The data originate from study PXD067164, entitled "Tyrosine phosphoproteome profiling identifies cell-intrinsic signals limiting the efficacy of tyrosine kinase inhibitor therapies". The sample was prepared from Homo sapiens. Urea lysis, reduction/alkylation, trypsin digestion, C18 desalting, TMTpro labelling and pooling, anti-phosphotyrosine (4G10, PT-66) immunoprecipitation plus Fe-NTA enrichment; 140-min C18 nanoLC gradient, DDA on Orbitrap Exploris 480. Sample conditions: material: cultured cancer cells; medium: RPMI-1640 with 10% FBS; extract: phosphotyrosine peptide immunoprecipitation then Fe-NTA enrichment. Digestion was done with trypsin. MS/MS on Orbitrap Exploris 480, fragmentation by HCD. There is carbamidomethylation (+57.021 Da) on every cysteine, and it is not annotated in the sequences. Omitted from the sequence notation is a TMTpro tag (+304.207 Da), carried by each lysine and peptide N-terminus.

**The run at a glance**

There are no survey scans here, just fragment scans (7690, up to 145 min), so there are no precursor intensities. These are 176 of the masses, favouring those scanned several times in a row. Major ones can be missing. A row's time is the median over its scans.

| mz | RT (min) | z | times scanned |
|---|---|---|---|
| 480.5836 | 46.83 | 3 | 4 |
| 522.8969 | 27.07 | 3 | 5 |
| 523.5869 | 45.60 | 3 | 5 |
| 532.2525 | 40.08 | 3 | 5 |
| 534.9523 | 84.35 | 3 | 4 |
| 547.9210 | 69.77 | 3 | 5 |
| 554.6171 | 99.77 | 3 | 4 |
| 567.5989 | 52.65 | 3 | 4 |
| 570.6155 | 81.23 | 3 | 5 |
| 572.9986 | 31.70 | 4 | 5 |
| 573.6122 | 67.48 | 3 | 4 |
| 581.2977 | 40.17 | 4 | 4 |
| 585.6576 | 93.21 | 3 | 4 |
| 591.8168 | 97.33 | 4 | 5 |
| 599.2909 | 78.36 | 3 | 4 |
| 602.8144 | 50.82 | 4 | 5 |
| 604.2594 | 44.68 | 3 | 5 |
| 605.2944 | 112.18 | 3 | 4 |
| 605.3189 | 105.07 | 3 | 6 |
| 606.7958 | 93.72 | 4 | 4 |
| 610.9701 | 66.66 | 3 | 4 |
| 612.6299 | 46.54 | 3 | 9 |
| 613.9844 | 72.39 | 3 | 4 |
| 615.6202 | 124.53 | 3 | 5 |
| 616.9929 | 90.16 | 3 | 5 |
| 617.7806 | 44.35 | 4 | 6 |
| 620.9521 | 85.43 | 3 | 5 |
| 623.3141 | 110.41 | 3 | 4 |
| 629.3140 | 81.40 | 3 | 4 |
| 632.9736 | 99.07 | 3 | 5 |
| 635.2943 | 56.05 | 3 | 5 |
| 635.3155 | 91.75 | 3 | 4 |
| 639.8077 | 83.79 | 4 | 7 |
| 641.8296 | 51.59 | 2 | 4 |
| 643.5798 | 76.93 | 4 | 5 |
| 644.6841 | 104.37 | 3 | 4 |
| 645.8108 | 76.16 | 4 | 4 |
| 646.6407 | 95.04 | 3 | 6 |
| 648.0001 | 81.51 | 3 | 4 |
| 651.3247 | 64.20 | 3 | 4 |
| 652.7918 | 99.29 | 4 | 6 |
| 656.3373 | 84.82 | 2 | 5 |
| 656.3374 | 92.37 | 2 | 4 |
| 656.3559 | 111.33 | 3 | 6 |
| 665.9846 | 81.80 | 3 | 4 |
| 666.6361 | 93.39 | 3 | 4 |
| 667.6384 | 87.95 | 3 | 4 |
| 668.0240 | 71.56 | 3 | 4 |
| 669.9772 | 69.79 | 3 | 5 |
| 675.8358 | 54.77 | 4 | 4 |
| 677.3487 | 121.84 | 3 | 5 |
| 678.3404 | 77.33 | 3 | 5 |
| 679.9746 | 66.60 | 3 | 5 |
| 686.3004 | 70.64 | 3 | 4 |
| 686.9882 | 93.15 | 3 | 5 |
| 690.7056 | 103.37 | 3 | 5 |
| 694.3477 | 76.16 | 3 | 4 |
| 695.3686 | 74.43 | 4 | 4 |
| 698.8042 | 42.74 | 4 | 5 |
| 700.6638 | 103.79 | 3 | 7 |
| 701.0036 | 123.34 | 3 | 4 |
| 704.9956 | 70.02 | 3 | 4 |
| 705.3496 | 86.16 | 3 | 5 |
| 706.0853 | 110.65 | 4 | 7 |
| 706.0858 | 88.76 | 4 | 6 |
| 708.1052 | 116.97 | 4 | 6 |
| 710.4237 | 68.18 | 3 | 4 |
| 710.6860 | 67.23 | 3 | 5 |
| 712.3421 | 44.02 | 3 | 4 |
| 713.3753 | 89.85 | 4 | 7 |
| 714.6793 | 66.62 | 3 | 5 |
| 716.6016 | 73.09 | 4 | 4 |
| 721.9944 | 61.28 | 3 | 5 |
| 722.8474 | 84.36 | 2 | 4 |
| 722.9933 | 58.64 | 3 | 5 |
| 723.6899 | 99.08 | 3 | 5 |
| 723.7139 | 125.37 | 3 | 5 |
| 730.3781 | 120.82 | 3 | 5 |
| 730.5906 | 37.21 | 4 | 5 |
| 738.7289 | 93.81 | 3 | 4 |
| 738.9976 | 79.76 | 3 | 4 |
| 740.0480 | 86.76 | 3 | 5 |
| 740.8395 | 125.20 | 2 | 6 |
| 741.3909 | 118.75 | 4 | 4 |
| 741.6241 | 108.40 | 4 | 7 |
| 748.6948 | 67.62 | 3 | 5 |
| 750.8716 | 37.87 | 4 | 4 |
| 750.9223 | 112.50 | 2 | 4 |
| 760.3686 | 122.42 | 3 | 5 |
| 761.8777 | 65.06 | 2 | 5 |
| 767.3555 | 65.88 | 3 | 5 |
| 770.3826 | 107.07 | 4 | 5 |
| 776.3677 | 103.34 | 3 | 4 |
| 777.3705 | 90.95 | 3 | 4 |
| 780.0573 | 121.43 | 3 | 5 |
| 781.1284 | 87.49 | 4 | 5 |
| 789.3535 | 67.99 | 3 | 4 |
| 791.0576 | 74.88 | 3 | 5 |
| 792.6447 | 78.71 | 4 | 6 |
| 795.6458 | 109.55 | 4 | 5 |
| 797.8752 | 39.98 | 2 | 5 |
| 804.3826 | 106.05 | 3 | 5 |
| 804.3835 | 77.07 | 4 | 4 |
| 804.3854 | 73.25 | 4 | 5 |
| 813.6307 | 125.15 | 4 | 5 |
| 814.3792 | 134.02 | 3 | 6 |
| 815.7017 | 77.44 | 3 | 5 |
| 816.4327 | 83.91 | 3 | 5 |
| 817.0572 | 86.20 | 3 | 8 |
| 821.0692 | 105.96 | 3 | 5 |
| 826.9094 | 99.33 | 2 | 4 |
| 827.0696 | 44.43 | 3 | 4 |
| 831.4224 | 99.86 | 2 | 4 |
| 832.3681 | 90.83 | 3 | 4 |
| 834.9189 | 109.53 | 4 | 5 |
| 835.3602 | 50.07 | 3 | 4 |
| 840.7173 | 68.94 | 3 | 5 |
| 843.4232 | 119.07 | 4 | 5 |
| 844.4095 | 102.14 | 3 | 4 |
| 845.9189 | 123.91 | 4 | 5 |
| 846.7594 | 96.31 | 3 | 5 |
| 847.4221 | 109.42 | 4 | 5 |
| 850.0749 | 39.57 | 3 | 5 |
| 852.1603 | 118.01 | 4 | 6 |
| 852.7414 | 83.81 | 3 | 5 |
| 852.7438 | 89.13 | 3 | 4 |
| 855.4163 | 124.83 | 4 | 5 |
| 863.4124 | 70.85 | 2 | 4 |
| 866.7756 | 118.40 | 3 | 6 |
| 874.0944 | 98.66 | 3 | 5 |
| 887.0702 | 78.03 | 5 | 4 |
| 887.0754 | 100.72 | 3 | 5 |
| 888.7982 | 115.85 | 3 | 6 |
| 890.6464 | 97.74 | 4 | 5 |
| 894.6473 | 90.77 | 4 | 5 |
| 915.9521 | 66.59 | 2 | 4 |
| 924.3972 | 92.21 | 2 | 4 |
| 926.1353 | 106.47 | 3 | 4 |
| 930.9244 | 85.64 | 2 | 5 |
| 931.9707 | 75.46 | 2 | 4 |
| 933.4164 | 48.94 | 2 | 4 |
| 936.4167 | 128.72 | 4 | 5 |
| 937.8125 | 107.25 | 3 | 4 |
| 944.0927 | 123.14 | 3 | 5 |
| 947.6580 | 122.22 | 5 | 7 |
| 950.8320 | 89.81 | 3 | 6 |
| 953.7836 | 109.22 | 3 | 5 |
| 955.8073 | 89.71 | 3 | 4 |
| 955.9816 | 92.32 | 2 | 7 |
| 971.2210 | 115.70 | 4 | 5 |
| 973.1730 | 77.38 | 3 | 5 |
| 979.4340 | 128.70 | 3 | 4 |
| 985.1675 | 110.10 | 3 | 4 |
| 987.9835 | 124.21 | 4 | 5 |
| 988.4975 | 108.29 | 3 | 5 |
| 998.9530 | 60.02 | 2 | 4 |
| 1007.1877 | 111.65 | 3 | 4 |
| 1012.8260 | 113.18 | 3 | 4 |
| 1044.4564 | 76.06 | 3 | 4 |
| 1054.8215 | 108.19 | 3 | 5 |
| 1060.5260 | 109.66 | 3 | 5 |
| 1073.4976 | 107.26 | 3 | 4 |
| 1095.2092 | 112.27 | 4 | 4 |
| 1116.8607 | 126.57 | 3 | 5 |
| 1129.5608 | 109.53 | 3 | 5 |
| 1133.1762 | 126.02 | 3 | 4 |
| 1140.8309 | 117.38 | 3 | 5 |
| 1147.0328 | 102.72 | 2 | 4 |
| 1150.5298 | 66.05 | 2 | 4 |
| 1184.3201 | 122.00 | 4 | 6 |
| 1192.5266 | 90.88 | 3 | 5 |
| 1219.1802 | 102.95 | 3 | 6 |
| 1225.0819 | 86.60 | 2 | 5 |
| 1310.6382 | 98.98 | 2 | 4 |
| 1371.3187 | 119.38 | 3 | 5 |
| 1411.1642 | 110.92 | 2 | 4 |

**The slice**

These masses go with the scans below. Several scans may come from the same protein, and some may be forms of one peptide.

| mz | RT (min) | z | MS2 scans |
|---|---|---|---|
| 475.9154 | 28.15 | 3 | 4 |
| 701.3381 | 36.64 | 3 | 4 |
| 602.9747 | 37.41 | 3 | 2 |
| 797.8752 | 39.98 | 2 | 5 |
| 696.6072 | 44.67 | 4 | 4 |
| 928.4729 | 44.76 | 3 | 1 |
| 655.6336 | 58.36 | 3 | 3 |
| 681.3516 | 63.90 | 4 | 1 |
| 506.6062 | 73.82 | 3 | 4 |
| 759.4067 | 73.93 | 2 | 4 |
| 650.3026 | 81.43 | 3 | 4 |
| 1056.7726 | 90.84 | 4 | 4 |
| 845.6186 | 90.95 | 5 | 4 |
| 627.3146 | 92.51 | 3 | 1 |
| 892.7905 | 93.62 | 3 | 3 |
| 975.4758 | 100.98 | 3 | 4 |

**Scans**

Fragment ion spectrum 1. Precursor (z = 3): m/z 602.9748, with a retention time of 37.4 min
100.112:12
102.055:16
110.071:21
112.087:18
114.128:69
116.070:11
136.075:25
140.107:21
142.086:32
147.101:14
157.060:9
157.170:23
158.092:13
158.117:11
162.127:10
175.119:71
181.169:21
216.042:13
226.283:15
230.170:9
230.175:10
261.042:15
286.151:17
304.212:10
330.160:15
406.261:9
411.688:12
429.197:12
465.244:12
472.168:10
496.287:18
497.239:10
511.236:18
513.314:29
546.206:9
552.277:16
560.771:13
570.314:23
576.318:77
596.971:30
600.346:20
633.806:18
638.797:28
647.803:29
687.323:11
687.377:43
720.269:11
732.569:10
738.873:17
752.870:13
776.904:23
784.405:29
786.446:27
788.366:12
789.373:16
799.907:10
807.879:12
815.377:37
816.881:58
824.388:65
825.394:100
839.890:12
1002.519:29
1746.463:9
First choice: TY[Phospho]RSEVSSPIQR
Estimated confidence: 99%
From: Pleckstrin homology domain-containing family A member 5 (PLEKHA5, Q9HAU0)
Labelled peaks: 175.119 [y_1]; 513.314 [y_4]; 600.346 [y_5]; 687.377 [y_6]; 786.446 [y_7]; 1002.519 [y_9]; 406.261 [b_1]; 511.236 [b_5++]; 560.771 [b_6++]; 647.803 [b_8++]; 752.870 [b_10++]; 158.092 [y_1-NH3]; 286.151 [y_2-NH3]; 496.287 [y_4-NH3]; 788.366 [b_3-NH3]; 638.797 [b_8-H2O++]; 687.323 [b_9-H2O++]; 570.314 [p-H3PO4+++]; 596.971 [p-H2O+++]; 102.055 [imm(E)]; 112.087 [imm(R-NH3)]; 136.075 [imm(Y)]; 216.042 [imm(Y(ph))]

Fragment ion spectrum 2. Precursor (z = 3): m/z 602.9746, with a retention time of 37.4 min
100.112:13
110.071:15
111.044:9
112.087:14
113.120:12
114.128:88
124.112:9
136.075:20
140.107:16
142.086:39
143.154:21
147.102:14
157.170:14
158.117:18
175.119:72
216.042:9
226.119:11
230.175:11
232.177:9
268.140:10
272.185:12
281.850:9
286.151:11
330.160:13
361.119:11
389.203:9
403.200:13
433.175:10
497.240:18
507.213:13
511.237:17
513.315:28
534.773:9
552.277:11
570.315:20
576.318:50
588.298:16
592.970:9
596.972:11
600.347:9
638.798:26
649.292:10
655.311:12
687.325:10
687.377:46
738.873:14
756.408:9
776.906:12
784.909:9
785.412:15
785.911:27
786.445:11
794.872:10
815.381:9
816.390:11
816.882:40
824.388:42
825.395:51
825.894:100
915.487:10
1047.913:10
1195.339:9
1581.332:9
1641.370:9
The same precursor as scan 1 and at about the same time. Recurring here: that scan's b_5++, y_1, y_4, y_5, y_6 and y_7.
First choice: TY[Phospho]RSEVSSPIQR
Estimated confidence: 99%
From: Pleckstrin homology domain-containing family A member 5 (PLEKHA5, Q9HAU0)
Labelled peaks: 175.119 [y_1]; 513.315 [y_4]; 600.347 [y_5]; 687.377 [y_6]; 786.445 [y_7]; 915.487 [y_8]; 649.292 [b_2]; 403.200 [b_3++]; 511.237 [b_5++]; 286.151 [y_2-NH3]; 638.798 [b_8-H2O++]; 687.325 [b_9-H2O++]; 570.315 [p-H3PO4+++]; 596.972 [p-H2O+++]; 112.087 [imm(R-NH3)]; 136.075 [imm(Y)]; 216.042 [imm(Y(ph))]

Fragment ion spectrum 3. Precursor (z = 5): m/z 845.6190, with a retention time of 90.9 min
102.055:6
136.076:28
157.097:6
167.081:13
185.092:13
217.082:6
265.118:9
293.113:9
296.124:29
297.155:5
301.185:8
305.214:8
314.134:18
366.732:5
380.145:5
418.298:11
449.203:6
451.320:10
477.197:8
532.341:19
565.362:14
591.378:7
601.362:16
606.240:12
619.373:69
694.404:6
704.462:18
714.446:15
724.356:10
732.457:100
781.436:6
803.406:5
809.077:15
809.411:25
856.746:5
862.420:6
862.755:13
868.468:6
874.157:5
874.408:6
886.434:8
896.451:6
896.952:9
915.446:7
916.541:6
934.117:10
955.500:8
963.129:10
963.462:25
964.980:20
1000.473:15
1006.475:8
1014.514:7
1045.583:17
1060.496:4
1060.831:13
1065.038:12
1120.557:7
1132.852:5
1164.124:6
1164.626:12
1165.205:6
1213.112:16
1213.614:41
First choice: LNSLPSEYESGSACPAQTVHY[Phospho]RPINLSSSENK
Estimated confidence: 95%
From: Pleckstrin homology domain-containing family A member 5 (PLEKHA5, Q9HAU0)
Labelled peaks: 451.320 [y_1]; 565.362 [y_2]; 694.404 [y_3]; 781.436 [y_4]; 868.468 [y_5]; 955.500 [y_6]; 896.451 [y_12++]; 964.980 [y_13++]; 1014.514 [y_14++]; 1065.038 [y_15++]; 1213.112 [y_18++]; 809.077 [y_18+++]; 862.420 [y_19+++]; 934.117 [y_22+++]; 963.129 [y_23+++]; 1060.496 [y_25+++]; 418.298 [b_1]; 532.341 [b_2]; 619.373 [b_3]; 732.457 [b_4]; 916.541 [b_6]; 1045.583 [b_7]; 1164.626 [y_8-H2O]; 1120.557 [y_16-NH3++]; 601.362 [b_3-H2O]; 714.446 [b_4-H2O]; 591.378 [a_3]; 704.462 [a_4]; 157.097 [internal-PS-CO]; 167.081 [internal-PS-H2O]; 185.092 [internal-PS]; 217.082 [internal-SE]; 265.118 [internal-EY-CO]; 293.113 [internal-EY]; 296.124 [internal-PSE-H2O]; 297.155 [internal-PAQ]; 314.134 [internal-PSE]; 380.145 [internal-SEY]; 477.197 [internal-PSEY]; 606.240 [internal-PSEYE]; 102.055 [imm(E)]; 136.076 [imm(Y)]; 305.214 [whole tag]; 809.411 [y_18+++ M+1]; 862.755 [y_19+++ M+1]; 896.952 [y_12++ M+1]; 963.462 [y_23+++ M+1]; 1060.831 [y_25+++ M+1]; 1213.614 [y_18++ M+1]

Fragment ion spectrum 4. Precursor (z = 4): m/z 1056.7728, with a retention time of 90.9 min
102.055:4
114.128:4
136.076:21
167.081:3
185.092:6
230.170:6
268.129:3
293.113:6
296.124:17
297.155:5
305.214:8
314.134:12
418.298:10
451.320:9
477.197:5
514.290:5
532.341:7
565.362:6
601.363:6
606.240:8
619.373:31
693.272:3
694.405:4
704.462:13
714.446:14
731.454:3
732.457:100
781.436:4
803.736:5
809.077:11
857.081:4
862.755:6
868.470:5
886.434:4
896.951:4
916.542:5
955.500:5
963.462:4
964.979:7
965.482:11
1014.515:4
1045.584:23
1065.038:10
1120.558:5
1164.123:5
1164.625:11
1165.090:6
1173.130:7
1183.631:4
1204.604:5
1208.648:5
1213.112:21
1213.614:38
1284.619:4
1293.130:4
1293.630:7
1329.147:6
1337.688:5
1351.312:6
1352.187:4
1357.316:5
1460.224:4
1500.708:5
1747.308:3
Same neutral mass as scan 3, at another charge and at about the same time. The peaks in common include that scan's y_4, y_5, y_6, y_13++, y_14++, y_15++, y_18++ and y_18+++.
First choice: LNSLPSEYESGSACPAQTVHY[Phospho]RPINLSSSENK
Estimated confidence: 95%
From: Pleckstrin homology domain-containing family A member 5 (PLEKHA5, Q9HAU0)
Labelled peaks: 451.320 [y_1]; 565.362 [y_2]; 694.405 [y_3]; 781.436 [y_4]; 868.470 [y_5]; 955.500 [y_6]; 964.979 [y_13++]; 1014.515 [y_14++]; 1065.038 [y_15++]; 1213.112 [y_18++]; 809.077 [y_18+++]; 1293.130 [y_19++]; 418.298 [b_1]; 532.341 [b_2]; 619.373 [b_3]; 732.457 [b_4]; 916.542 [b_6]; 1045.584 [b_7]; 1208.648 [b_8]; 1337.688 [b_9]; 1164.625 [y_8-H2O]; 1120.558 [y_16-NH3++]; 1204.604 [y_18-NH3++]; 1284.619 [y_19-NH3++]; 601.363 [b_3-H2O]; 714.446 [b_4-H2O]; 704.462 [a_4]; 167.081 [internal-PS-H2O]; 185.092 [internal-PS]; 293.113 [internal-EY]; 296.124 [internal-PSE-H2O]; 297.155 [internal-PAQ]; 314.134 [internal-PSE]; 477.197 [internal-PSEY]; 606.240 [internal-PSEYE]; 693.272 [internal-PSEYES]; 102.055 [imm(E)]; 136.076 [imm(Y)]; 305.214 [whole tag]; 965.482 [y_13++ M+1]; 1213.614 [y_18++ M+1]; 1293.630 [y_19++ M+1]

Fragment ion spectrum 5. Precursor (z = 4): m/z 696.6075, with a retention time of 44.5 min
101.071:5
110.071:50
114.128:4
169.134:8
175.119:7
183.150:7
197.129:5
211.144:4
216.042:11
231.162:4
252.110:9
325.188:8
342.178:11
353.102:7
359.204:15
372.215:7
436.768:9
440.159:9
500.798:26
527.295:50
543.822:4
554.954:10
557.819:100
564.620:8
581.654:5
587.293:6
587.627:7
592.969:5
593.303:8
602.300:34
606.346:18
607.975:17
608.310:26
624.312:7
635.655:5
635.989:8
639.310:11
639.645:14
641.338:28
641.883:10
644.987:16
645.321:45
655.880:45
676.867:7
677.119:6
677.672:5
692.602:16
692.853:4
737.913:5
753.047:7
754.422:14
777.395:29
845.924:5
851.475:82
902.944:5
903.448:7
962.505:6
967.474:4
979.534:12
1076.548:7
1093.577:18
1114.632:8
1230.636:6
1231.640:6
First choice: RPAGSVQNPVY[Phospho]HNQPLNPAPSR
Estimated confidence: 99%
From: Epidermal growth factor receptor (EGFR, P00533)
Labelled peaks: 175.119 [y_1]; 359.204 [y_3]; 527.295 [y_5]; 641.338 [y_6]; 754.422 [y_7]; 851.475 [y_8]; 979.534 [y_9]; 1093.577 [y_10]; 1230.636 [y_11]; 231.162 [b_1++]; 436.768 [b_6++]; 500.798 [b_7++]; 1114.632 [b_8]; 557.819 [b_8++]; 606.346 [b_9++]; 655.880 [b_10++]; 777.395 [b_11++]; 845.924 [b_12++]; 902.944 [b_13++]; 602.300 [b_13+++]; 644.987 [b_14+++]; 753.047 [b_17+++]; 342.178 [y_3-NH3]; 624.312 [y_6-NH3]; 962.505 [y_9-NH3]; 1076.548 [y_10-NH3]; 169.134 [internal-PV-CO]; 183.150 [internal-PL-CO]; 197.129 [internal-PV]; 211.144 [internal-PL]; 252.110 [internal-HN]; 325.188 [internal-PLN]; 440.159 [internal-PVY[Phospho]]; 101.071 [imm(Q)]; 110.071 [imm(H)]; 216.042 [imm(Y(ph))]; 903.448 [b_13++ M+1]; 1231.640 [y_11 M+1]

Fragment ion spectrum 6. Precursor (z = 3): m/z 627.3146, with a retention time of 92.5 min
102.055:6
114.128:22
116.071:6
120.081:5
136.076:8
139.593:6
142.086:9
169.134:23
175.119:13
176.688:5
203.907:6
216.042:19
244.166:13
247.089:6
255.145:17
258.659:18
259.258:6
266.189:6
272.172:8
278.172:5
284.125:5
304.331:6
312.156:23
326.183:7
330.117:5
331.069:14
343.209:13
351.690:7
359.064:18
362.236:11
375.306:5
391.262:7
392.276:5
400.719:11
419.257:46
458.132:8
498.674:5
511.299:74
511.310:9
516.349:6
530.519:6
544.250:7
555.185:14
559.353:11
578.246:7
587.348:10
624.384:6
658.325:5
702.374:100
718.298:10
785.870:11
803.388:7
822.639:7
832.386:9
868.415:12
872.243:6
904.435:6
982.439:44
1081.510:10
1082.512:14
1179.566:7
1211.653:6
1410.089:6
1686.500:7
First choice: GGPADPVDY[Phospho]LPAAPR
Estimated confidence: 99%
From: Partitioning defective 3 homolog B (PARD3B, Q8TEW8)
Labelled peaks: 175.119 [y_1]; 272.172 [y_2]; 343.209 [y_3]; 511.299 [y_5]; 624.384 [y_6]; 982.439 [y_8]; 1081.510 [y_9]; 362.236 [b_1]; 419.257 [b_2]; 587.348 [b_4]; 702.374 [b_5]; 255.145 [y_2-NH3]; 326.183 [y_3-NH3]; 391.262 [a_2]; 559.353 [a_4]; 284.125 [internal-PAD]; 312.156 [internal-DPV]; 331.069 [internal-DY[Phospho]-CO]; 359.064 [internal-DY[Phospho]]; 458.132 [internal-VDY[Phospho]]; 555.185 [internal-PVDY[Phospho]]; 136.076 [imm(Y)]; 216.042 [imm(Y(ph))]

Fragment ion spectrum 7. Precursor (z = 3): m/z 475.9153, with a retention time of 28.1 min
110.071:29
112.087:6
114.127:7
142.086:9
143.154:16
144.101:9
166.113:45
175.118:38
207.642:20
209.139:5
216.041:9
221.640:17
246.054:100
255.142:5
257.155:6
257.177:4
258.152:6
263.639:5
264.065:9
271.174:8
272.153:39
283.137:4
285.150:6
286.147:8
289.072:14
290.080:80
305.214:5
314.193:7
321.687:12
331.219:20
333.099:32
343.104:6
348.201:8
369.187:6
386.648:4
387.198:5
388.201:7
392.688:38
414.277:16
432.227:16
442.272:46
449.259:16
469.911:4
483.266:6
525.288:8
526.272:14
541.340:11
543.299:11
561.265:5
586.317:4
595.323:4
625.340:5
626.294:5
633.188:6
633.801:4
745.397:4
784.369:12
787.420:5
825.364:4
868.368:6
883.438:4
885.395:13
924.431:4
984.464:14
First choice: HVY[Phospho]VPDRR
Estimated confidence: 99%
From: Pleckstrin homology domain-containing family A member 5 (PLEKHA5, Q9HAU0)
Labelled peaks: 175.118 [y_1]; 331.219 [y_2]; 166.113 [y_2++]; 543.299 [y_4]; 272.153 [y_4++]; 321.687 [y_5++]; 885.395 [y_6]; 984.464 [y_7]; 442.272 [b_1]; 221.640 [b_1++]; 541.340 [b_2]; 271.174 [b_2++]; 784.369 [b_3]; 392.688 [b_3++]; 883.438 [b_4]; 314.193 [y_2-NH3]; 525.288 [y_4-H2O]; 526.272 [y_4-NH3]; 263.639 [y_4-NH3++]; 625.340 [y_5-NH3]; 868.368 [y_6-NH3]; 414.277 [a_1]; 469.911 [p-H2O+++]; 343.104 [internal-VY[Phospho]]; 369.187 [internal-PDR]; 110.071 [imm(H)]; 112.087 [imm(R-NH3)]; 216.041 [imm(Y(ph))]; 305.214 [whole tag]

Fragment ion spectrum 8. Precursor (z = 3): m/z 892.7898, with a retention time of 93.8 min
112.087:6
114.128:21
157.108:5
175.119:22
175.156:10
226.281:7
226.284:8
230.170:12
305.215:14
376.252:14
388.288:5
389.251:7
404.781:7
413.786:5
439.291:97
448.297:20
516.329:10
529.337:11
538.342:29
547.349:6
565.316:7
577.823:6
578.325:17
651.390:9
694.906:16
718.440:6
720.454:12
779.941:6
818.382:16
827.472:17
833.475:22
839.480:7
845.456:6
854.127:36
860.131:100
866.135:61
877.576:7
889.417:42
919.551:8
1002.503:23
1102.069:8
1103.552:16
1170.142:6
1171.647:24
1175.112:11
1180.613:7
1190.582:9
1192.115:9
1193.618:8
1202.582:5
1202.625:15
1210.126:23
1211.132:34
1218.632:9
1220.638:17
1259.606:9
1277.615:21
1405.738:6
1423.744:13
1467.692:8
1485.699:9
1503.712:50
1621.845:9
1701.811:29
First choice: AKS[Phospho]PTPESSTIASY[Phospho]VTLR
Estimated confidence: 95%
Also possible: AKSPT[Phospho]PESSTIASY[Phospho]VTLR (confidence 5%)
Too few site-determining ions to place the modification firmly.
From: Pleckstrin homology domain-containing family A member 5 (PLEKHA5, Q9HAU0)
Labelled peaks, taking the likeliest candidate: 175.119 [y_1]; 389.251 [y_3]; 818.382 [y_6]; 889.417 [y_7]; 1002.503 [y_8]; 1103.552 [y_9]; 1190.582 [y_10]; 1277.615 [y_11]; 1503.712 [y_13]; 1701.811 [y_15]; 376.252 [b_1]; 404.781 [b_2++]; 157.108 [y_1-H2O]; 1259.606 [y_11-H2O]; 1485.699 [y_13-H2O]; 1102.069 [y_17-H3PO4++]; 877.576 [b_3-H3PO4]; 439.291 [b_3-H3PO4++]; 538.342 [b_5-H3PO4++]; 578.325 [b_5-H2O++]; 651.390 [b_7-H3PO4++]; 694.906 [b_8-H3PO4++]; 860.131 [p-H3PO4+++]; 112.087 [imm(R-NH3)]; 305.215 [whole tag]

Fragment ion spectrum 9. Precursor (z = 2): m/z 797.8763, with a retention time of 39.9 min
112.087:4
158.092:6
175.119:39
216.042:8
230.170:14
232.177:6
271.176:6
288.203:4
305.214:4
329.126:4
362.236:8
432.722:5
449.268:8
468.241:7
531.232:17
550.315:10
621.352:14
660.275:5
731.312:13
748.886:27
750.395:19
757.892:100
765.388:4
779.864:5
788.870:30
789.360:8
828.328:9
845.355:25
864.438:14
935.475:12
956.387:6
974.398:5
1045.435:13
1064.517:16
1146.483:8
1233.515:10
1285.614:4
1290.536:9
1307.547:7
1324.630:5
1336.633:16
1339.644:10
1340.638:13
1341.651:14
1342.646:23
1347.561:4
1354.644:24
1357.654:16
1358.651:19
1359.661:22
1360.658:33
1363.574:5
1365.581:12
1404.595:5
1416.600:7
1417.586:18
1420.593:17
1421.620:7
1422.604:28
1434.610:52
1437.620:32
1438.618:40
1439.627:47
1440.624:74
First choice: GSTAENAEY[Phospho]LR
Estimated confidence: 99%
From: Epidermal growth factor receptor (EGFR, P00533)
Labelled peaks: 175.119 [y_1]; 288.203 [y_2]; 531.232 [y_3]; 660.275 [y_4]; 731.312 [y_5]; 845.355 [y_6]; 974.398 [y_7]; 1045.435 [y_8]; 1146.483 [y_9]; 1233.515 [y_10]; 362.236 [b_1]; 449.268 [b_2]; 550.315 [b_3]; 621.352 [b_4]; 750.395 [b_5]; 864.438 [b_6]; 935.475 [b_7]; 1064.517 [b_8]; 1307.547 [b_9]; 158.092 [y_1-NH3]; 271.176 [y_2-NH3]; 828.328 [y_6-NH3]; 956.387 [y_7-H2O]; 748.886 [p-H3PO4++]; 788.870 [p-H2O++]; 789.360 [p-NH3++]; 112.087 [imm(R-NH3)]; 216.042 [imm(Y(ph))]; 305.214 [whole tag]

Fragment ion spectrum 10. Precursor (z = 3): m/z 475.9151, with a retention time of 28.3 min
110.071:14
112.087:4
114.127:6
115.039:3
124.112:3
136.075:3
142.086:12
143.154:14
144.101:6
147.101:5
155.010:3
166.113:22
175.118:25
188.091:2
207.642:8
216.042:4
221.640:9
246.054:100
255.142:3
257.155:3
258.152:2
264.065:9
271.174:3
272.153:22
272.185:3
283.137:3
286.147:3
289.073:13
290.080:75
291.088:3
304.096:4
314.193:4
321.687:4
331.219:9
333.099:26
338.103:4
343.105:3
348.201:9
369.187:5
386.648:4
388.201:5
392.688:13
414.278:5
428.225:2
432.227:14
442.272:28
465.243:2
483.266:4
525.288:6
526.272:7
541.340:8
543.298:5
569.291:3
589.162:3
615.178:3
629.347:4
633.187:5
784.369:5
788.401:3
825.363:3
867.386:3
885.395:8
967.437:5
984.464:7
The same precursor as scan 7 and at about the same time. The peaks in common include that scan's y_1, y_2, y_2++, y_4, y_4++, y_5++, y_6 and y_7.
First choice: HVY[Phospho]VPDRR
Estimated confidence: 99%
From: Pleckstrin homology domain-containing family A member 5 (PLEKHA5, Q9HAU0)
Labelled peaks: 175.118 [y_1]; 331.219 [y_2]; 166.113 [y_2++]; 543.298 [y_4]; 272.153 [y_4++]; 321.687 [y_5++]; 885.395 [y_6]; 984.464 [y_7]; 442.272 [b_1]; 221.640 [b_1++]; 541.340 [b_2]; 271.174 [b_2++]; 784.369 [b_3]; 392.688 [b_3++]; 314.193 [y_2-NH3]; 525.288 [y_4-H2O]; 526.272 [y_4-NH3]; 867.386 [y_6-H2O]; 967.437 [y_7-NH3]; 414.278 [a_1]; 369.187 [internal-PDR]; 110.071 [imm(H)]; 112.087 [imm(R-NH3)]; 136.075 [imm(Y)]; 216.042 [imm(Y(ph))]

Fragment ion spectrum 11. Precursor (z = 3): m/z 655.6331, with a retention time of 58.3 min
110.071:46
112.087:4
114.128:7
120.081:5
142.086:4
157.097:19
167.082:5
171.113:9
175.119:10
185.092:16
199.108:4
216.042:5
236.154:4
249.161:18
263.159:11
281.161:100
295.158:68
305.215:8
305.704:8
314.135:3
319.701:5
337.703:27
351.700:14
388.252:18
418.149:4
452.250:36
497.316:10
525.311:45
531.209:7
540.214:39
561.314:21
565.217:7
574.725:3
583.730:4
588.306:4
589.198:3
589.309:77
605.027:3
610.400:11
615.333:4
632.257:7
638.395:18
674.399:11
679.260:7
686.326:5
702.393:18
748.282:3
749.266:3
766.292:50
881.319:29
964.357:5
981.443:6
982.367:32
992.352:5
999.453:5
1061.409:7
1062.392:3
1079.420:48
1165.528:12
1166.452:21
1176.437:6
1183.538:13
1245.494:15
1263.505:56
First choice: M[Oxidation]HLPSPTDSNFY[Phospho]R
Estimated confidence: 99%
From: Epidermal growth factor receptor (EGFR, P00533)
Labelled peaks: 175.119 [y_1]; 418.149 [y_2]; 565.217 [y_3]; 679.260 [y_4]; 766.292 [y_5]; 881.319 [y_6]; 982.367 [y_7]; 1079.420 [y_8]; 540.214 [y_8++]; 1166.452 [y_9]; 583.730 [y_9++]; 1263.505 [y_10]; 632.257 [y_10++]; 452.250 [b_1]; 589.309 [b_2]; 295.158 [b_2++]; 702.393 [b_3]; 351.700 [b_3++]; 748.282 [y_5-H2O]; 749.266 [y_5-NH3]; 964.357 [y_7-H2O]; 1061.409 [y_8-H2O]; 1062.392 [y_8-NH3]; 531.209 [y_8-H2O++]; 574.725 [y_9-H2O++]; 1245.494 [y_10-H2O]; 525.311 [b_2-CH4SO]; 638.395 [b_3-CH4SO]; 561.314 [a_2]; 674.399 [a_3]; 157.097 [internal-PS-CO]; 167.082 [internal-PS-H2O]; 171.113 [internal-PT-CO]; 185.092 [internal-PS]; 199.108 [internal-PT]; 314.135 [internal-PTD]; 110.071 [imm(H)]; 112.087 [imm(R-NH3)]; 120.081 [imm(F)]; 216.042 [imm(Y(ph))]; 305.215 [whole tag]

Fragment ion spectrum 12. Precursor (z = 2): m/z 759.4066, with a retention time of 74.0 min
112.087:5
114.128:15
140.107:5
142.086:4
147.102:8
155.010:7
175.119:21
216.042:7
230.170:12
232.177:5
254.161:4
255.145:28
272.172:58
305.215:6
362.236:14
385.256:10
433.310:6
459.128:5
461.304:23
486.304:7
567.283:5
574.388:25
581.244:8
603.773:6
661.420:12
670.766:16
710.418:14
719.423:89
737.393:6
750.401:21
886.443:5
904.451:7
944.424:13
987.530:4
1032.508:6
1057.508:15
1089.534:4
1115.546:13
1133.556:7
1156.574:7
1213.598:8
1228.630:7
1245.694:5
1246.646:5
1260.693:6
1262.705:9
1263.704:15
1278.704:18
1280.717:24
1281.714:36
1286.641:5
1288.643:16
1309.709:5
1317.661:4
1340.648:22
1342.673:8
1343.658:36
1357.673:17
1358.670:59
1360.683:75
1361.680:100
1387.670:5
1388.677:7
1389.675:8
First choice: GVISY[Phospho]QTLPR
Estimated confidence: 99%
From: Pleckstrin homology domain-containing family A member 5 (PLEKHA5, Q9HAU0)
Labelled peaks: 175.119 [y_1]; 272.172 [y_2]; 385.256 [y_3]; 486.304 [y_4]; 944.424 [y_7]; 1057.508 [y_8]; 1156.574 [y_9]; 362.236 [b_1]; 461.304 [b_2]; 574.388 [b_3]; 661.420 [b_4]; 904.451 [b_5]; 1032.508 [b_6]; 1133.556 [b_7]; 1246.646 [b_8]; 254.161 [y_2-H2O]; 255.145 [y_2-NH3]; 886.443 [b_5-H2O]; 1115.546 [b_7-H2O]; 1228.630 [b_8-H2O]; 433.310 [a_2]; 710.418 [p-H3PO4++]; 750.401 [p-H2O++]; 459.128 [internal-SY[Phospho]Q]; 112.087 [imm(R-NH3)]; 216.042 [imm(Y(ph))]; 305.215 [whole tag]

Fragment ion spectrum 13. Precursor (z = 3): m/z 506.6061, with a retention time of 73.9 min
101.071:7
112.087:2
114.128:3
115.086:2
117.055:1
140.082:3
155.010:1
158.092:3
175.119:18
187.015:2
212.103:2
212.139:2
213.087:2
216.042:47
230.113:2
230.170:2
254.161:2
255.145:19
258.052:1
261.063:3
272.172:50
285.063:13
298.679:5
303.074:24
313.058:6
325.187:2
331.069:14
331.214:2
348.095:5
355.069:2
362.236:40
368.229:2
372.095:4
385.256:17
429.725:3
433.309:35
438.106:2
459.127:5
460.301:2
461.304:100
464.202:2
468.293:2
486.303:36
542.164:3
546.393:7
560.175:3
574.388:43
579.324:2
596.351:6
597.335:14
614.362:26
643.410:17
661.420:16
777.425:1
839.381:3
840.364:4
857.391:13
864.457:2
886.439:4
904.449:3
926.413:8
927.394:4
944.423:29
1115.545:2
Same neutral mass as scan 12, at another charge and at about the same time. The peaks in common include scan 12's b_3, b_4, b_5, y_1, y_2, y_3, y_4 and y_7.
First choice: GVISY[Phospho]QTLPR
Estimated confidence: 99%
From: Pleckstrin homology domain-containing family A member 5 (PLEKHA5, Q9HAU0)
Labelled peaks: 175.119 [y_1]; 272.172 [y_2]; 385.256 [y_3]; 486.303 [y_4]; 614.362 [y_5]; 857.391 [y_6]; 944.423 [y_7]; 362.236 [b_1]; 461.304 [b_2]; 574.388 [b_3]; 661.420 [b_4]; 904.449 [b_5]; 158.092 [y_1-NH3]; 254.161 [y_2-H2O]; 255.145 [y_2-NH3]; 368.229 [y_3-NH3]; 468.293 [y_4-H2O]; 596.351 [y_5-H2O]; 597.335 [y_5-NH3]; 298.679 [y_5-H2O++]; 839.381 [y_6-H2O]; 840.364 [y_6-NH3]; 926.413 [y_7-H2O]; 927.394 [y_7-NH3]; 464.202 [y_7-NH3++]; 643.410 [b_4-H2O]; 886.439 [b_5-H2O]; 1115.545 [b_7-H2O]; 433.309 [a_2]; 546.393 [a_3]; 212.103 [internal-QT-H2O]; 230.113 [internal-QT]; 303.074 [internal-SY[Phospho]-CO]; 313.058 [internal-SY[Phospho]-H2O]; 331.069 [internal-SY[Phospho]]; 372.095 [internal-Y[Phospho]Q]; 459.127 [internal-SY[Phospho]Q]; 560.175 [internal-SY[Phospho]QT]; 101.071 [imm(Q)]; 112.087 [imm(R-NH3)]; 216.042 [imm(Y(ph))]

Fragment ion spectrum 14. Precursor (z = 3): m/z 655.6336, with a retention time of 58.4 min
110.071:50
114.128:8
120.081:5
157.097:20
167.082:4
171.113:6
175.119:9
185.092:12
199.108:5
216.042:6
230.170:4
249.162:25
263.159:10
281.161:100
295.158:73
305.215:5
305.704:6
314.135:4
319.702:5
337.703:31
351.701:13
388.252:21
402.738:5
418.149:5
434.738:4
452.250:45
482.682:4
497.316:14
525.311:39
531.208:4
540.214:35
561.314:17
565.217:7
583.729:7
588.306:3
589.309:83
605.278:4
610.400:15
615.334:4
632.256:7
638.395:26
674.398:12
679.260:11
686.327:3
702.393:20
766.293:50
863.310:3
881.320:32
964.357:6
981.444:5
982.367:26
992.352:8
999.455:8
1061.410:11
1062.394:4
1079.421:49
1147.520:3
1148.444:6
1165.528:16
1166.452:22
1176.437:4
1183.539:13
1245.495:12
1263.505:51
The same precursor as scan 11 and at about the same time. The peaks in common include scan 11's y_6, y_7, y_8, y_8++, y_9, y_9++, y_10 and y_10++.
First choice: M[Oxidation]HLPSPTDSNFY[Phospho]R
Estimated confidence: 99%
From: Epidermal growth factor receptor (EGFR, P00533)
Labelled peaks: 175.119 [y_1]; 418.149 [y_2]; 565.217 [y_3]; 679.260 [y_4]; 766.293 [y_5]; 881.320 [y_6]; 982.367 [y_7]; 1079.421 [y_8]; 540.214 [y_8++]; 1166.452 [y_9]; 583.729 [y_9++]; 1263.505 [y_10]; 632.256 [y_10++]; 452.250 [b_1]; 589.309 [b_2]; 295.158 [b_2++]; 702.393 [b_3]; 351.701 [b_3++]; 863.310 [y_6-H2O]; 964.357 [y_7-H2O]; 482.682 [y_7-H2O++]; 1061.410 [y_8-H2O]; 1062.394 [y_8-NH3]; 531.208 [y_8-H2O++]; 1148.444 [y_9-H2O]; 1245.495 [y_10-H2O]; 525.311 [b_2-CH4SO]; 638.395 [b_3-CH4SO]; 434.738 [b_5-H2O++]; 561.314 [a_2]; 674.398 [a_3]; 157.097 [internal-PS-CO]; 167.082 [internal-PS-H2O]; 171.113 [internal-PT-CO]; 185.092 [internal-PS]; 199.108 [internal-PT]; 314.135 [internal-PTD]; 110.071 [imm(H)]; 120.081 [imm(F)]; 216.042 [imm(Y(ph))]; 305.215 [whole tag]

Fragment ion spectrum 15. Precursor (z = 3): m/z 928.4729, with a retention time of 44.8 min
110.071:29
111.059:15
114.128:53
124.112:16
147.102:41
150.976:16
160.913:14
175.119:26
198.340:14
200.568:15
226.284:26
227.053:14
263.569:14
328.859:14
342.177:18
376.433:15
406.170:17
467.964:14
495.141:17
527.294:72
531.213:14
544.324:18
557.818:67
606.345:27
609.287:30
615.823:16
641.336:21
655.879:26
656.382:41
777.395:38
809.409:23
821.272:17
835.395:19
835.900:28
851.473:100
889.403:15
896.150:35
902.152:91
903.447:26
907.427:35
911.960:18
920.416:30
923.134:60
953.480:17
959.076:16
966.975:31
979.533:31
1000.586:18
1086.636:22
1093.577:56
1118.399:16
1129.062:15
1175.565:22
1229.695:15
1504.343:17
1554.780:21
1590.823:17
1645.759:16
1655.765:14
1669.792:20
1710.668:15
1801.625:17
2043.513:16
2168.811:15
Same neutral mass as scan 5, in a different charge state and at about the same time. The peaks in common include that scan's b_10++, b_11++, y_1, y_5, y_6, y_8, y_9 and y_10.
First choice: RPAGSVQNPVY[Phospho]HNQPLNPAPSR
Estimated confidence: 99%
From: Epidermal growth factor receptor (EGFR, P00533)
Labelled peaks: 175.119 [y_1]; 527.294 [y_5]; 641.336 [y_6]; 851.473 [y_8]; 979.533 [y_9]; 1093.577 [y_10]; 615.823 [y_11++]; 1669.792 [y_14]; 835.395 [y_14++]; 1000.586 [b_7]; 557.818 [b_8++]; 606.345 [b_9++]; 655.879 [b_10++]; 777.395 [b_11++]; 966.975 [b_14++]; 1129.062 [b_17++]; 342.177 [y_3-NH3]; 495.141 [internal-Y[Phospho]HN]; 110.071 [imm(H)]; 656.382 [b_10++ M+1]; 835.900 [y_14++ M+1]

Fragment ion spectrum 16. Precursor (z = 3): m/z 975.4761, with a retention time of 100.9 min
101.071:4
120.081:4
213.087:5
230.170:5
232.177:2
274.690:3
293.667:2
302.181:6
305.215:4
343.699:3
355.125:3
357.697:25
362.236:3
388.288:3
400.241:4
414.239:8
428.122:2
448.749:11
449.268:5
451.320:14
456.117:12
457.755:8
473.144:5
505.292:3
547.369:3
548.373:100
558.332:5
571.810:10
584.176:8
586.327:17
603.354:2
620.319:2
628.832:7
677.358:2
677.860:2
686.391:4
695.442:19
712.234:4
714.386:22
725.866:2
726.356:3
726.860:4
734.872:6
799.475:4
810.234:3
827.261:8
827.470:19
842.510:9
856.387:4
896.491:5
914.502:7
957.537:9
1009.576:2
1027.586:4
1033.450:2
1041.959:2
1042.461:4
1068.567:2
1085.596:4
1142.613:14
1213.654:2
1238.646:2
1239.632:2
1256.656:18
First choice: GSHQISLDNPDY[Phospho]QQDFFPK
Estimated confidence: 99%
From: Epidermal growth factor receptor (EGFR, P00533)
Labelled peaks: 451.320 [y_1]; 548.373 [y_2]; 274.690 [y_2++]; 695.442 [y_3]; 842.510 [y_4]; 957.537 [y_5]; 1085.596 [y_6]; 1213.654 [y_7]; 362.236 [b_1]; 449.268 [b_2]; 586.327 [b_3]; 293.667 [b_3++]; 714.386 [b_4]; 357.697 [b_4++]; 827.470 [b_5]; 414.239 [b_5++]; 914.502 [b_6]; 457.755 [b_6++]; 1027.586 [b_7]; 1142.613 [b_8]; 571.810 [b_8++]; 1256.656 [b_9]; 628.832 [b_9++]; 677.358 [b_10++]; 734.872 [b_11++]; 856.387 [b_12++]; 1041.959 [b_15++]; 1068.567 [y_6-NH3]; 896.491 [b_6-H2O]; 448.749 [b_6-H2O++]; 1009.576 [b_7-H2O]; 505.292 [b_7-H2O++]; 1238.646 [b_9-H2O]; 1239.632 [b_9-NH3]; 620.319 [b_9-NH3++]; 725.866 [b_11-H2O++]; 726.356 [b_11-NH3++]; 1033.450 [b_15-NH3++]; 558.332 [a_3]; 686.391 [a_4]; 799.475 [a_5]; 213.087 [internal-PD]; 456.117 [internal-PDY[Phospho]]; 584.176 [internal-PDY[Phospho]Q]; 712.234 [internal-PDY[Phospho]QQ]; 827.261 [internal-PDY[Phospho]QQD]; 101.071 [imm(Q)]; 120.081 [imm(F)]; 305.215 [whole tag]; 677.860 [b_10++ M+1]; 726.860 [b_11-NH3++ M+1]; 1042.461 [b_15++ M+1]

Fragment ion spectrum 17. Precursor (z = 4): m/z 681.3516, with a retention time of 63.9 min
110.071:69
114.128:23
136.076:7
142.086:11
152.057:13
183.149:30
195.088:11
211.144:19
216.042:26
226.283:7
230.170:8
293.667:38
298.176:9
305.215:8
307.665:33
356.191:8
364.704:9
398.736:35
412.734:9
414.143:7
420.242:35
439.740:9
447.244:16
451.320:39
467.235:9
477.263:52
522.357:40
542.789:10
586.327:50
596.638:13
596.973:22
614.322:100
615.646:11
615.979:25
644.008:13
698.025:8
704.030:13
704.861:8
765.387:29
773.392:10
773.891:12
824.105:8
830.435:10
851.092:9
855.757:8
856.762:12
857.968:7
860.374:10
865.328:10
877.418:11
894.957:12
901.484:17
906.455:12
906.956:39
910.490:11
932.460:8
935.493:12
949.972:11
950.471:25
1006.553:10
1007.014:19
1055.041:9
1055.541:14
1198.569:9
First choice: DGHPLSPERDHLEGLY[Phospho]AK
Estimated confidence: 99%
From: Partitioning defective 3 homolog B (PARD3B, Q8TEW8)
Labelled peaks: 451.320 [y_1]; 522.357 [y_2]; 765.387 [y_3]; 439.740 [y_4++]; 935.493 [y_5]; 906.455 [y_12++]; 949.972 [y_13++]; 1055.041 [y_15++]; 420.242 [b_1]; 477.263 [b_2]; 614.322 [b_3]; 307.665 [b_3++]; 356.191 [b_4++]; 412.734 [b_5++]; 704.861 [b_10++]; 773.392 [b_11++]; 596.638 [b_13+++]; 615.646 [b_14+++]; 447.244 [b_6-H2O++]; 586.327 [a_3]; 183.149 [internal-PL-CO]; 195.088 [internal-GH]; 211.144 [internal-PL]; 298.176 [internal-PLS]; 414.143 [internal-GLY[Phospho]]; 110.071 [imm(H)]; 136.076 [imm(Y)]; 216.042 [imm(Y(ph))]; 305.215 [whole tag]; 596.973 [b_13+++ M+1]; 773.891 [b_11++ M+1]; 950.471 [y_13++ M+1]; 1055.541 [y_15++ M+1]

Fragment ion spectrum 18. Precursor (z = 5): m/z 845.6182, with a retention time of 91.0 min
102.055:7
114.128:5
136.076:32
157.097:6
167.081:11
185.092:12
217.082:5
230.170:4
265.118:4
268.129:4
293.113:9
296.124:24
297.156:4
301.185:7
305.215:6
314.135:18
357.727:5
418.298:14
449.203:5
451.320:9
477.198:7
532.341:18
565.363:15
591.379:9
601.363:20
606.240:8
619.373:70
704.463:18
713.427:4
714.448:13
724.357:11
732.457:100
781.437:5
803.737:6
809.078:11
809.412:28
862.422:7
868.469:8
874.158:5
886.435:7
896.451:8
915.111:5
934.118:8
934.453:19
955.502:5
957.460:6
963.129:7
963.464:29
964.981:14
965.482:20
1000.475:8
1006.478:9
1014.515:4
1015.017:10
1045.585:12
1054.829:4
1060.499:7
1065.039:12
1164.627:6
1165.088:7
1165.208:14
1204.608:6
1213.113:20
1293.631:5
Same precursor as scan 3 and at about the same time. Recurring here: scan 3's y_14++, y_15++, y_18++, y_18+++, y_19+++, y_22+++, y_23+++ and y_25+++.
First choice: LNSLPSEYESGSACPAQTVHY[Phospho]RPINLSSSENK
Estimated confidence: 98%
From: Pleckstrin homology domain-containing family A member 5 (PLEKHA5, Q9HAU0)
Labelled peaks: 451.320 [y_1]; 565.363 [y_2]; 781.437 [y_4]; 868.469 [y_5]; 955.502 [y_6]; 896.451 [y_12++]; 964.981 [y_13++]; 1014.515 [y_14++]; 1065.039 [y_15++]; 1213.113 [y_18++]; 809.078 [y_18+++]; 862.422 [y_19+++]; 915.111 [y_21+++]; 934.118 [y_22+++]; 963.129 [y_23+++]; 1060.499 [y_25+++]; 418.298 [b_1]; 532.341 [b_2]; 619.373 [b_3]; 732.457 [b_4]; 1045.585 [b_7]; 1164.627 [y_8-H2O]; 1204.608 [y_18-NH3++]; 601.363 [b_3-H2O]; 714.448 [b_4-H2O]; 591.379 [a_3]; 704.463 [a_4]; 157.097 [internal-PS-CO]; 167.081 [internal-PS-H2O]; 185.092 [internal-PS]; 217.082 [internal-SE]; 265.118 [internal-EY-CO]; 293.113 [internal-EY]; 296.124 [internal-PSE-H2O]; 297.156 [internal-PAQ]; 314.135 [internal-PSE]; 477.198 [internal-PSEY]; 606.240 [internal-PSEYE]; 102.055 [imm(E)]; 136.076 [imm(Y)]; 305.215 [whole tag]; 809.412 [y_18+++ M+1]; 934.453 [y_22+++ M+1]; 965.482 [y_13++ M+1]; 1015.017 [y_14++ M+1]

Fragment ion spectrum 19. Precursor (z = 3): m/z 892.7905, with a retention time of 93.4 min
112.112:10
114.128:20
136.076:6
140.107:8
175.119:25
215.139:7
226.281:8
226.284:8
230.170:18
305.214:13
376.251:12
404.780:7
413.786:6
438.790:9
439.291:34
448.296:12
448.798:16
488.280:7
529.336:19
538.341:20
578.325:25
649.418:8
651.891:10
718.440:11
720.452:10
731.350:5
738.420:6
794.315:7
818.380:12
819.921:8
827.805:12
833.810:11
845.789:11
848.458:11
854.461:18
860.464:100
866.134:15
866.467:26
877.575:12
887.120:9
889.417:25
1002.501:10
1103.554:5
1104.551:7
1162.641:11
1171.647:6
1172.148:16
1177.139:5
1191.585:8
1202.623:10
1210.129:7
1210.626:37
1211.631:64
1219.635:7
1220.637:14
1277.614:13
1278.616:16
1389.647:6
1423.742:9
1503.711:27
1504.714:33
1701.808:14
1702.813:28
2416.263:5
Same precursor as scan 8 and at about the same time. Shared peaks include that scan's y_1, y_6, y_7, y_8, y_9, y_11, y_13 and y_15.
First choice: AKS[Phospho]PTPESSTIASY[Phospho]VTLR
Estimated confidence: 98%
From: Pleckstrin homology domain-containing family A member 5 (PLEKHA5, Q9HAU0)
Labelled peaks: 175.119 [y_1]; 731.350 [y_5]; 818.380 [y_6]; 889.417 [y_7]; 1002.501 [y_8]; 1103.554 [y_9]; 1277.614 [y_11]; 1503.711 [y_13]; 1701.808 [y_15]; 376.251 [b_1]; 404.780 [b_2++]; 488.280 [b_3++]; 877.575 [b_3-H3PO4]; 439.291 [b_3-H3PO4++]; 538.341 [b_5-H3PO4++]; 578.325 [b_5-H2O++]; 738.420 [b_9-H3PO4++]; 887.120 [p-NH3+++]; 136.076 [imm(Y)]; 305.214 [whole tag]; 1104.551 [y_9 M+1]; 1278.616 [y_11 M+1]; 1504.714 [y_13 M+1]; 1702.813 [y_15 M+1]

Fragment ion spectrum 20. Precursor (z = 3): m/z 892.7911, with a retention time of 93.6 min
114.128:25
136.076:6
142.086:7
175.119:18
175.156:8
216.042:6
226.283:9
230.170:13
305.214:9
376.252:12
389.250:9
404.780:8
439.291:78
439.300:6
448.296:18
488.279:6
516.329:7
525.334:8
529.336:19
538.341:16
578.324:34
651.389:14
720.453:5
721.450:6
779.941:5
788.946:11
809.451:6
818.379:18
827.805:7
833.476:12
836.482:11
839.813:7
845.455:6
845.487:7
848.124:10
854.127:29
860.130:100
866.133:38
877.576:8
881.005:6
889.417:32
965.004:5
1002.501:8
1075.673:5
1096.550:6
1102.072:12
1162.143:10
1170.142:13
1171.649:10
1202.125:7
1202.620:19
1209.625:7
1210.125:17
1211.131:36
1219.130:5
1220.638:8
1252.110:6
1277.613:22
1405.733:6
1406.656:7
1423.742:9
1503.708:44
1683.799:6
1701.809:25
The same precursor as scan 19 and at about the same time. Recurring here: scan 19's b_3++, y_1, y_6, y_7, y_8, y_11, y_13 and y_15.
First choice: AKS[Phospho]PTPESSTIASY[Phospho]VTLR
Estimated confidence: 98%
From: Pleckstrin homology domain-containing family A member 5 (PLEKHA5, Q9HAU0)
Labelled peaks: 175.119 [y_1]; 389.250 [y_3]; 818.379 [y_6]; 889.417 [y_7]; 1002.501 [y_8]; 1277.613 [y_11]; 1406.656 [y_12]; 1503.708 [y_13]; 1701.809 [y_15]; 376.252 [b_1]; 404.780 [b_2++]; 488.279 [b_3++]; 1683.799 [y_15-H2O]; 1102.072 [y_17-H3PO4++]; 877.576 [b_3-H3PO4]; 439.291 [b_3-H3PO4++]; 1075.673 [b_5-H3PO4]; 538.341 [b_5-H3PO4++]; 578.324 [b_5-H2O++]; 651.389 [b_7-H3PO4++]; 788.946 [b_10-H3PO4++]; 845.487 [b_11-H3PO4++]; 881.005 [b_12-H3PO4++]; 965.004 [b_13-NH3++]; 860.130 [p-H3PO4+++]; 136.076 [imm(Y)]; 216.042 [imm(Y(ph))]; 305.214 [whole tag]

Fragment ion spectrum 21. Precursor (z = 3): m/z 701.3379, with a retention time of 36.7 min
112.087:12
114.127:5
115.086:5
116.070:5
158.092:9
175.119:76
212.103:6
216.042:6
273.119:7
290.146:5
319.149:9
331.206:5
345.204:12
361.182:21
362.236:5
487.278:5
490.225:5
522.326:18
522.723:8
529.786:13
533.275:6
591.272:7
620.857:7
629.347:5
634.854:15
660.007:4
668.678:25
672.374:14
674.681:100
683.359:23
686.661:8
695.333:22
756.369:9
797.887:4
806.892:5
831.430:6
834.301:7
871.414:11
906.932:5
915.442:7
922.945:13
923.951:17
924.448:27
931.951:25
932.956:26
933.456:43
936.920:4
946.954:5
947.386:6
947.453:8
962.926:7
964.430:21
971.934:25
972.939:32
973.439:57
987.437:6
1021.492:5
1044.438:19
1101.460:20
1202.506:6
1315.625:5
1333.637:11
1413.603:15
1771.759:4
First choice: GGNRPNTGPLY[Phospho]TEADR
Estimated confidence: 99%
From: Pleckstrin homology domain-containing family A member 5 (PLEKHA5, Q9HAU0)
Labelled peaks: 175.119 [y_1]; 290.146 [y_2]; 361.182 [y_3]; 490.225 [y_4]; 591.272 [y_5]; 834.301 [y_6]; 947.386 [y_7]; 1044.438 [y_8]; 522.723 [y_8++]; 1101.460 [y_9]; 1202.506 [y_10]; 1413.603 [y_12]; 362.236 [b_1]; 345.204 [b_4++]; 529.786 [b_8++]; 634.854 [b_10++]; 756.369 [b_11++]; 806.892 [b_12++]; 871.414 [b_13++]; 906.932 [b_14++]; 158.092 [y_1-NH3]; 273.119 [y_2-NH3]; 672.374 [b_4-NH3]; 797.887 [b_12-H2O++]; 668.678 [p-H3PO4+++]; 695.333 [p-H2O+++]; 112.087 [imm(R-NH3)]; 216.042 [imm(Y(ph))]

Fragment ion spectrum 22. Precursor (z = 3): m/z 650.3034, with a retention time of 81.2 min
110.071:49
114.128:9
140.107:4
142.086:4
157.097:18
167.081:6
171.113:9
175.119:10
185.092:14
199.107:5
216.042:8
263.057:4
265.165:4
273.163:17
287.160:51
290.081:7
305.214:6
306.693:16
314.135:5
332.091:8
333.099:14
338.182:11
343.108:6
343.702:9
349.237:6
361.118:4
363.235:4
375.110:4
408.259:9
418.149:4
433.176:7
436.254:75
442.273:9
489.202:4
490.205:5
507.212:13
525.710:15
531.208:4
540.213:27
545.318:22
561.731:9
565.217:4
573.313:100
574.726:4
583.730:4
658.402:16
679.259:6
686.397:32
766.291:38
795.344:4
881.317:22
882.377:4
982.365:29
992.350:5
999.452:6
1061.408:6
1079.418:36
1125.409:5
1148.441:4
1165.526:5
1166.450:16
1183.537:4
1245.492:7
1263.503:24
Against scan 11, this peptide measures about 15.99 Da lighter. Recurring here: scan 11's y_5, y_6, y_7, y_8, y_8++, y_9, y_9++ and y_10. Moved by the same mass, divided by the ion's charge: that scan's b_1 to 436.254, b_2 to 573.313, b_2++ to 287.160, b_3 to 686.397, b_3++ to 343.702.
First choice: MHLPSPTDSNFY[Phospho]R
Estimated confidence: 99%
From: Epidermal growth factor receptor (EGFR, P00533)
Labelled peaks: 175.119 [y_1]; 418.149 [y_2]; 565.217 [y_3]; 679.259 [y_4]; 766.291 [y_5]; 881.317 [y_6]; 982.365 [y_7]; 1079.418 [y_8]; 540.213 [y_8++]; 1166.450 [y_9]; 583.730 [y_9++]; 1263.503 [y_10]; 436.254 [b_1]; 573.313 [b_2]; 287.160 [b_2++]; 686.397 [b_3]; 343.702 [b_3++]; 1061.408 [y_8-H2O]; 531.208 [y_8-H2O++]; 1148.441 [y_9-H2O]; 574.726 [y_9-H2O++]; 1245.492 [y_10-H2O]; 408.259 [a_1]; 545.318 [a_2]; 658.402 [a_3]; 157.097 [internal-PS-CO]; 167.081 [internal-PS-H2O]; 171.113 [internal-PT-CO]; 185.092 [internal-PS]; 199.107 [internal-PT]; 314.135 [internal-PTD]; 110.071 [imm(H)]; 216.042 [imm(Y(ph))]; 305.214 [whole tag]

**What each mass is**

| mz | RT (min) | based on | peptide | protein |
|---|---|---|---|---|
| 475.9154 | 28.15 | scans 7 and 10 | HVY[Phospho]VPDRR | PLEKHA5 |
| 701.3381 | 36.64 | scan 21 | GGNRPNTGPLY[Phospho]TEADR | PLEKHA5 |
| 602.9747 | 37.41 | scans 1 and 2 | TY[Phospho]RSEVSSPIQR | PLEKHA5 |
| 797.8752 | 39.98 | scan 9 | GSTAENAEY[Phospho]LR | EGFR |
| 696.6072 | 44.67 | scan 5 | RPAGSVQNPVY[Phospho]HNQPLNPAPSR | EGFR |
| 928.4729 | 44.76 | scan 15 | RPAGSVQNPVY[Phospho]HNQPLNPAPSR | EGFR |
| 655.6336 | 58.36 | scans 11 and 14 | M[Oxidation]HLPSPTDSNFY[Phospho]R | EGFR |
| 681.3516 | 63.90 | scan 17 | DGHPLSPERDHLEGLY[Phospho]AK | PARD3B |
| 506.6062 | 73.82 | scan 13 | GVISY[Phospho]QTLPR | PLEKHA5 |
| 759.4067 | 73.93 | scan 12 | GVISY[Phospho]QTLPR | PLEKHA5 |
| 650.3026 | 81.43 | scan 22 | MHLPSPTDSNFY[Phospho]R | EGFR |
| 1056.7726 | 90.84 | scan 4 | LNSLPSEYESGSACPAQTVHY[Phospho]RPINLSSSENK | PLEKHA5 |
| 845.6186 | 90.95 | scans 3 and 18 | LNSLPSEYESGSACPAQTVHY[Phospho]RPINLSSSENK | PLEKHA5 |
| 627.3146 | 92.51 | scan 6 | GGPADPVDY[Phospho]LPAAPR | PARD3B |
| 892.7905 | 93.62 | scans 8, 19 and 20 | AKS[Phospho]PTPESSTIASY[Phospho]VTLR | PLEKHA5 |
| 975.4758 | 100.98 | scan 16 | GSHQISLDNPDY[Phospho]QQDFFPK | EGFR |

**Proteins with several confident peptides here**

- Scans 1, 2, 3, 4, 7, 8, 10, 12, 13, 18, 19, 20 and 21: 6 peptides of Pleckstrin homology domain-containing family A member 5 (PLEKHA5, Q9HAU0). These scans cover residues 346-377, 388-403, 432-441, 561-572, 588-595 and 853-870 of its 1116 residues.
- Scans 5, 9, 11, 14, 15, 16 and 22: 4 peptides of Epidermal growth factor receptor (EGFR, P00533). These scans cover residues 987-999, 1100-1121, 1161-1179 and 1189-1199 of its 1210 residues.
- Scans 6 and 17: 2 peptides of Partitioning defective 3 homolog B (PARD3B, Q8TEW8). These scans cover residues 985-1002 and 1088-1102 of its 1205 residues.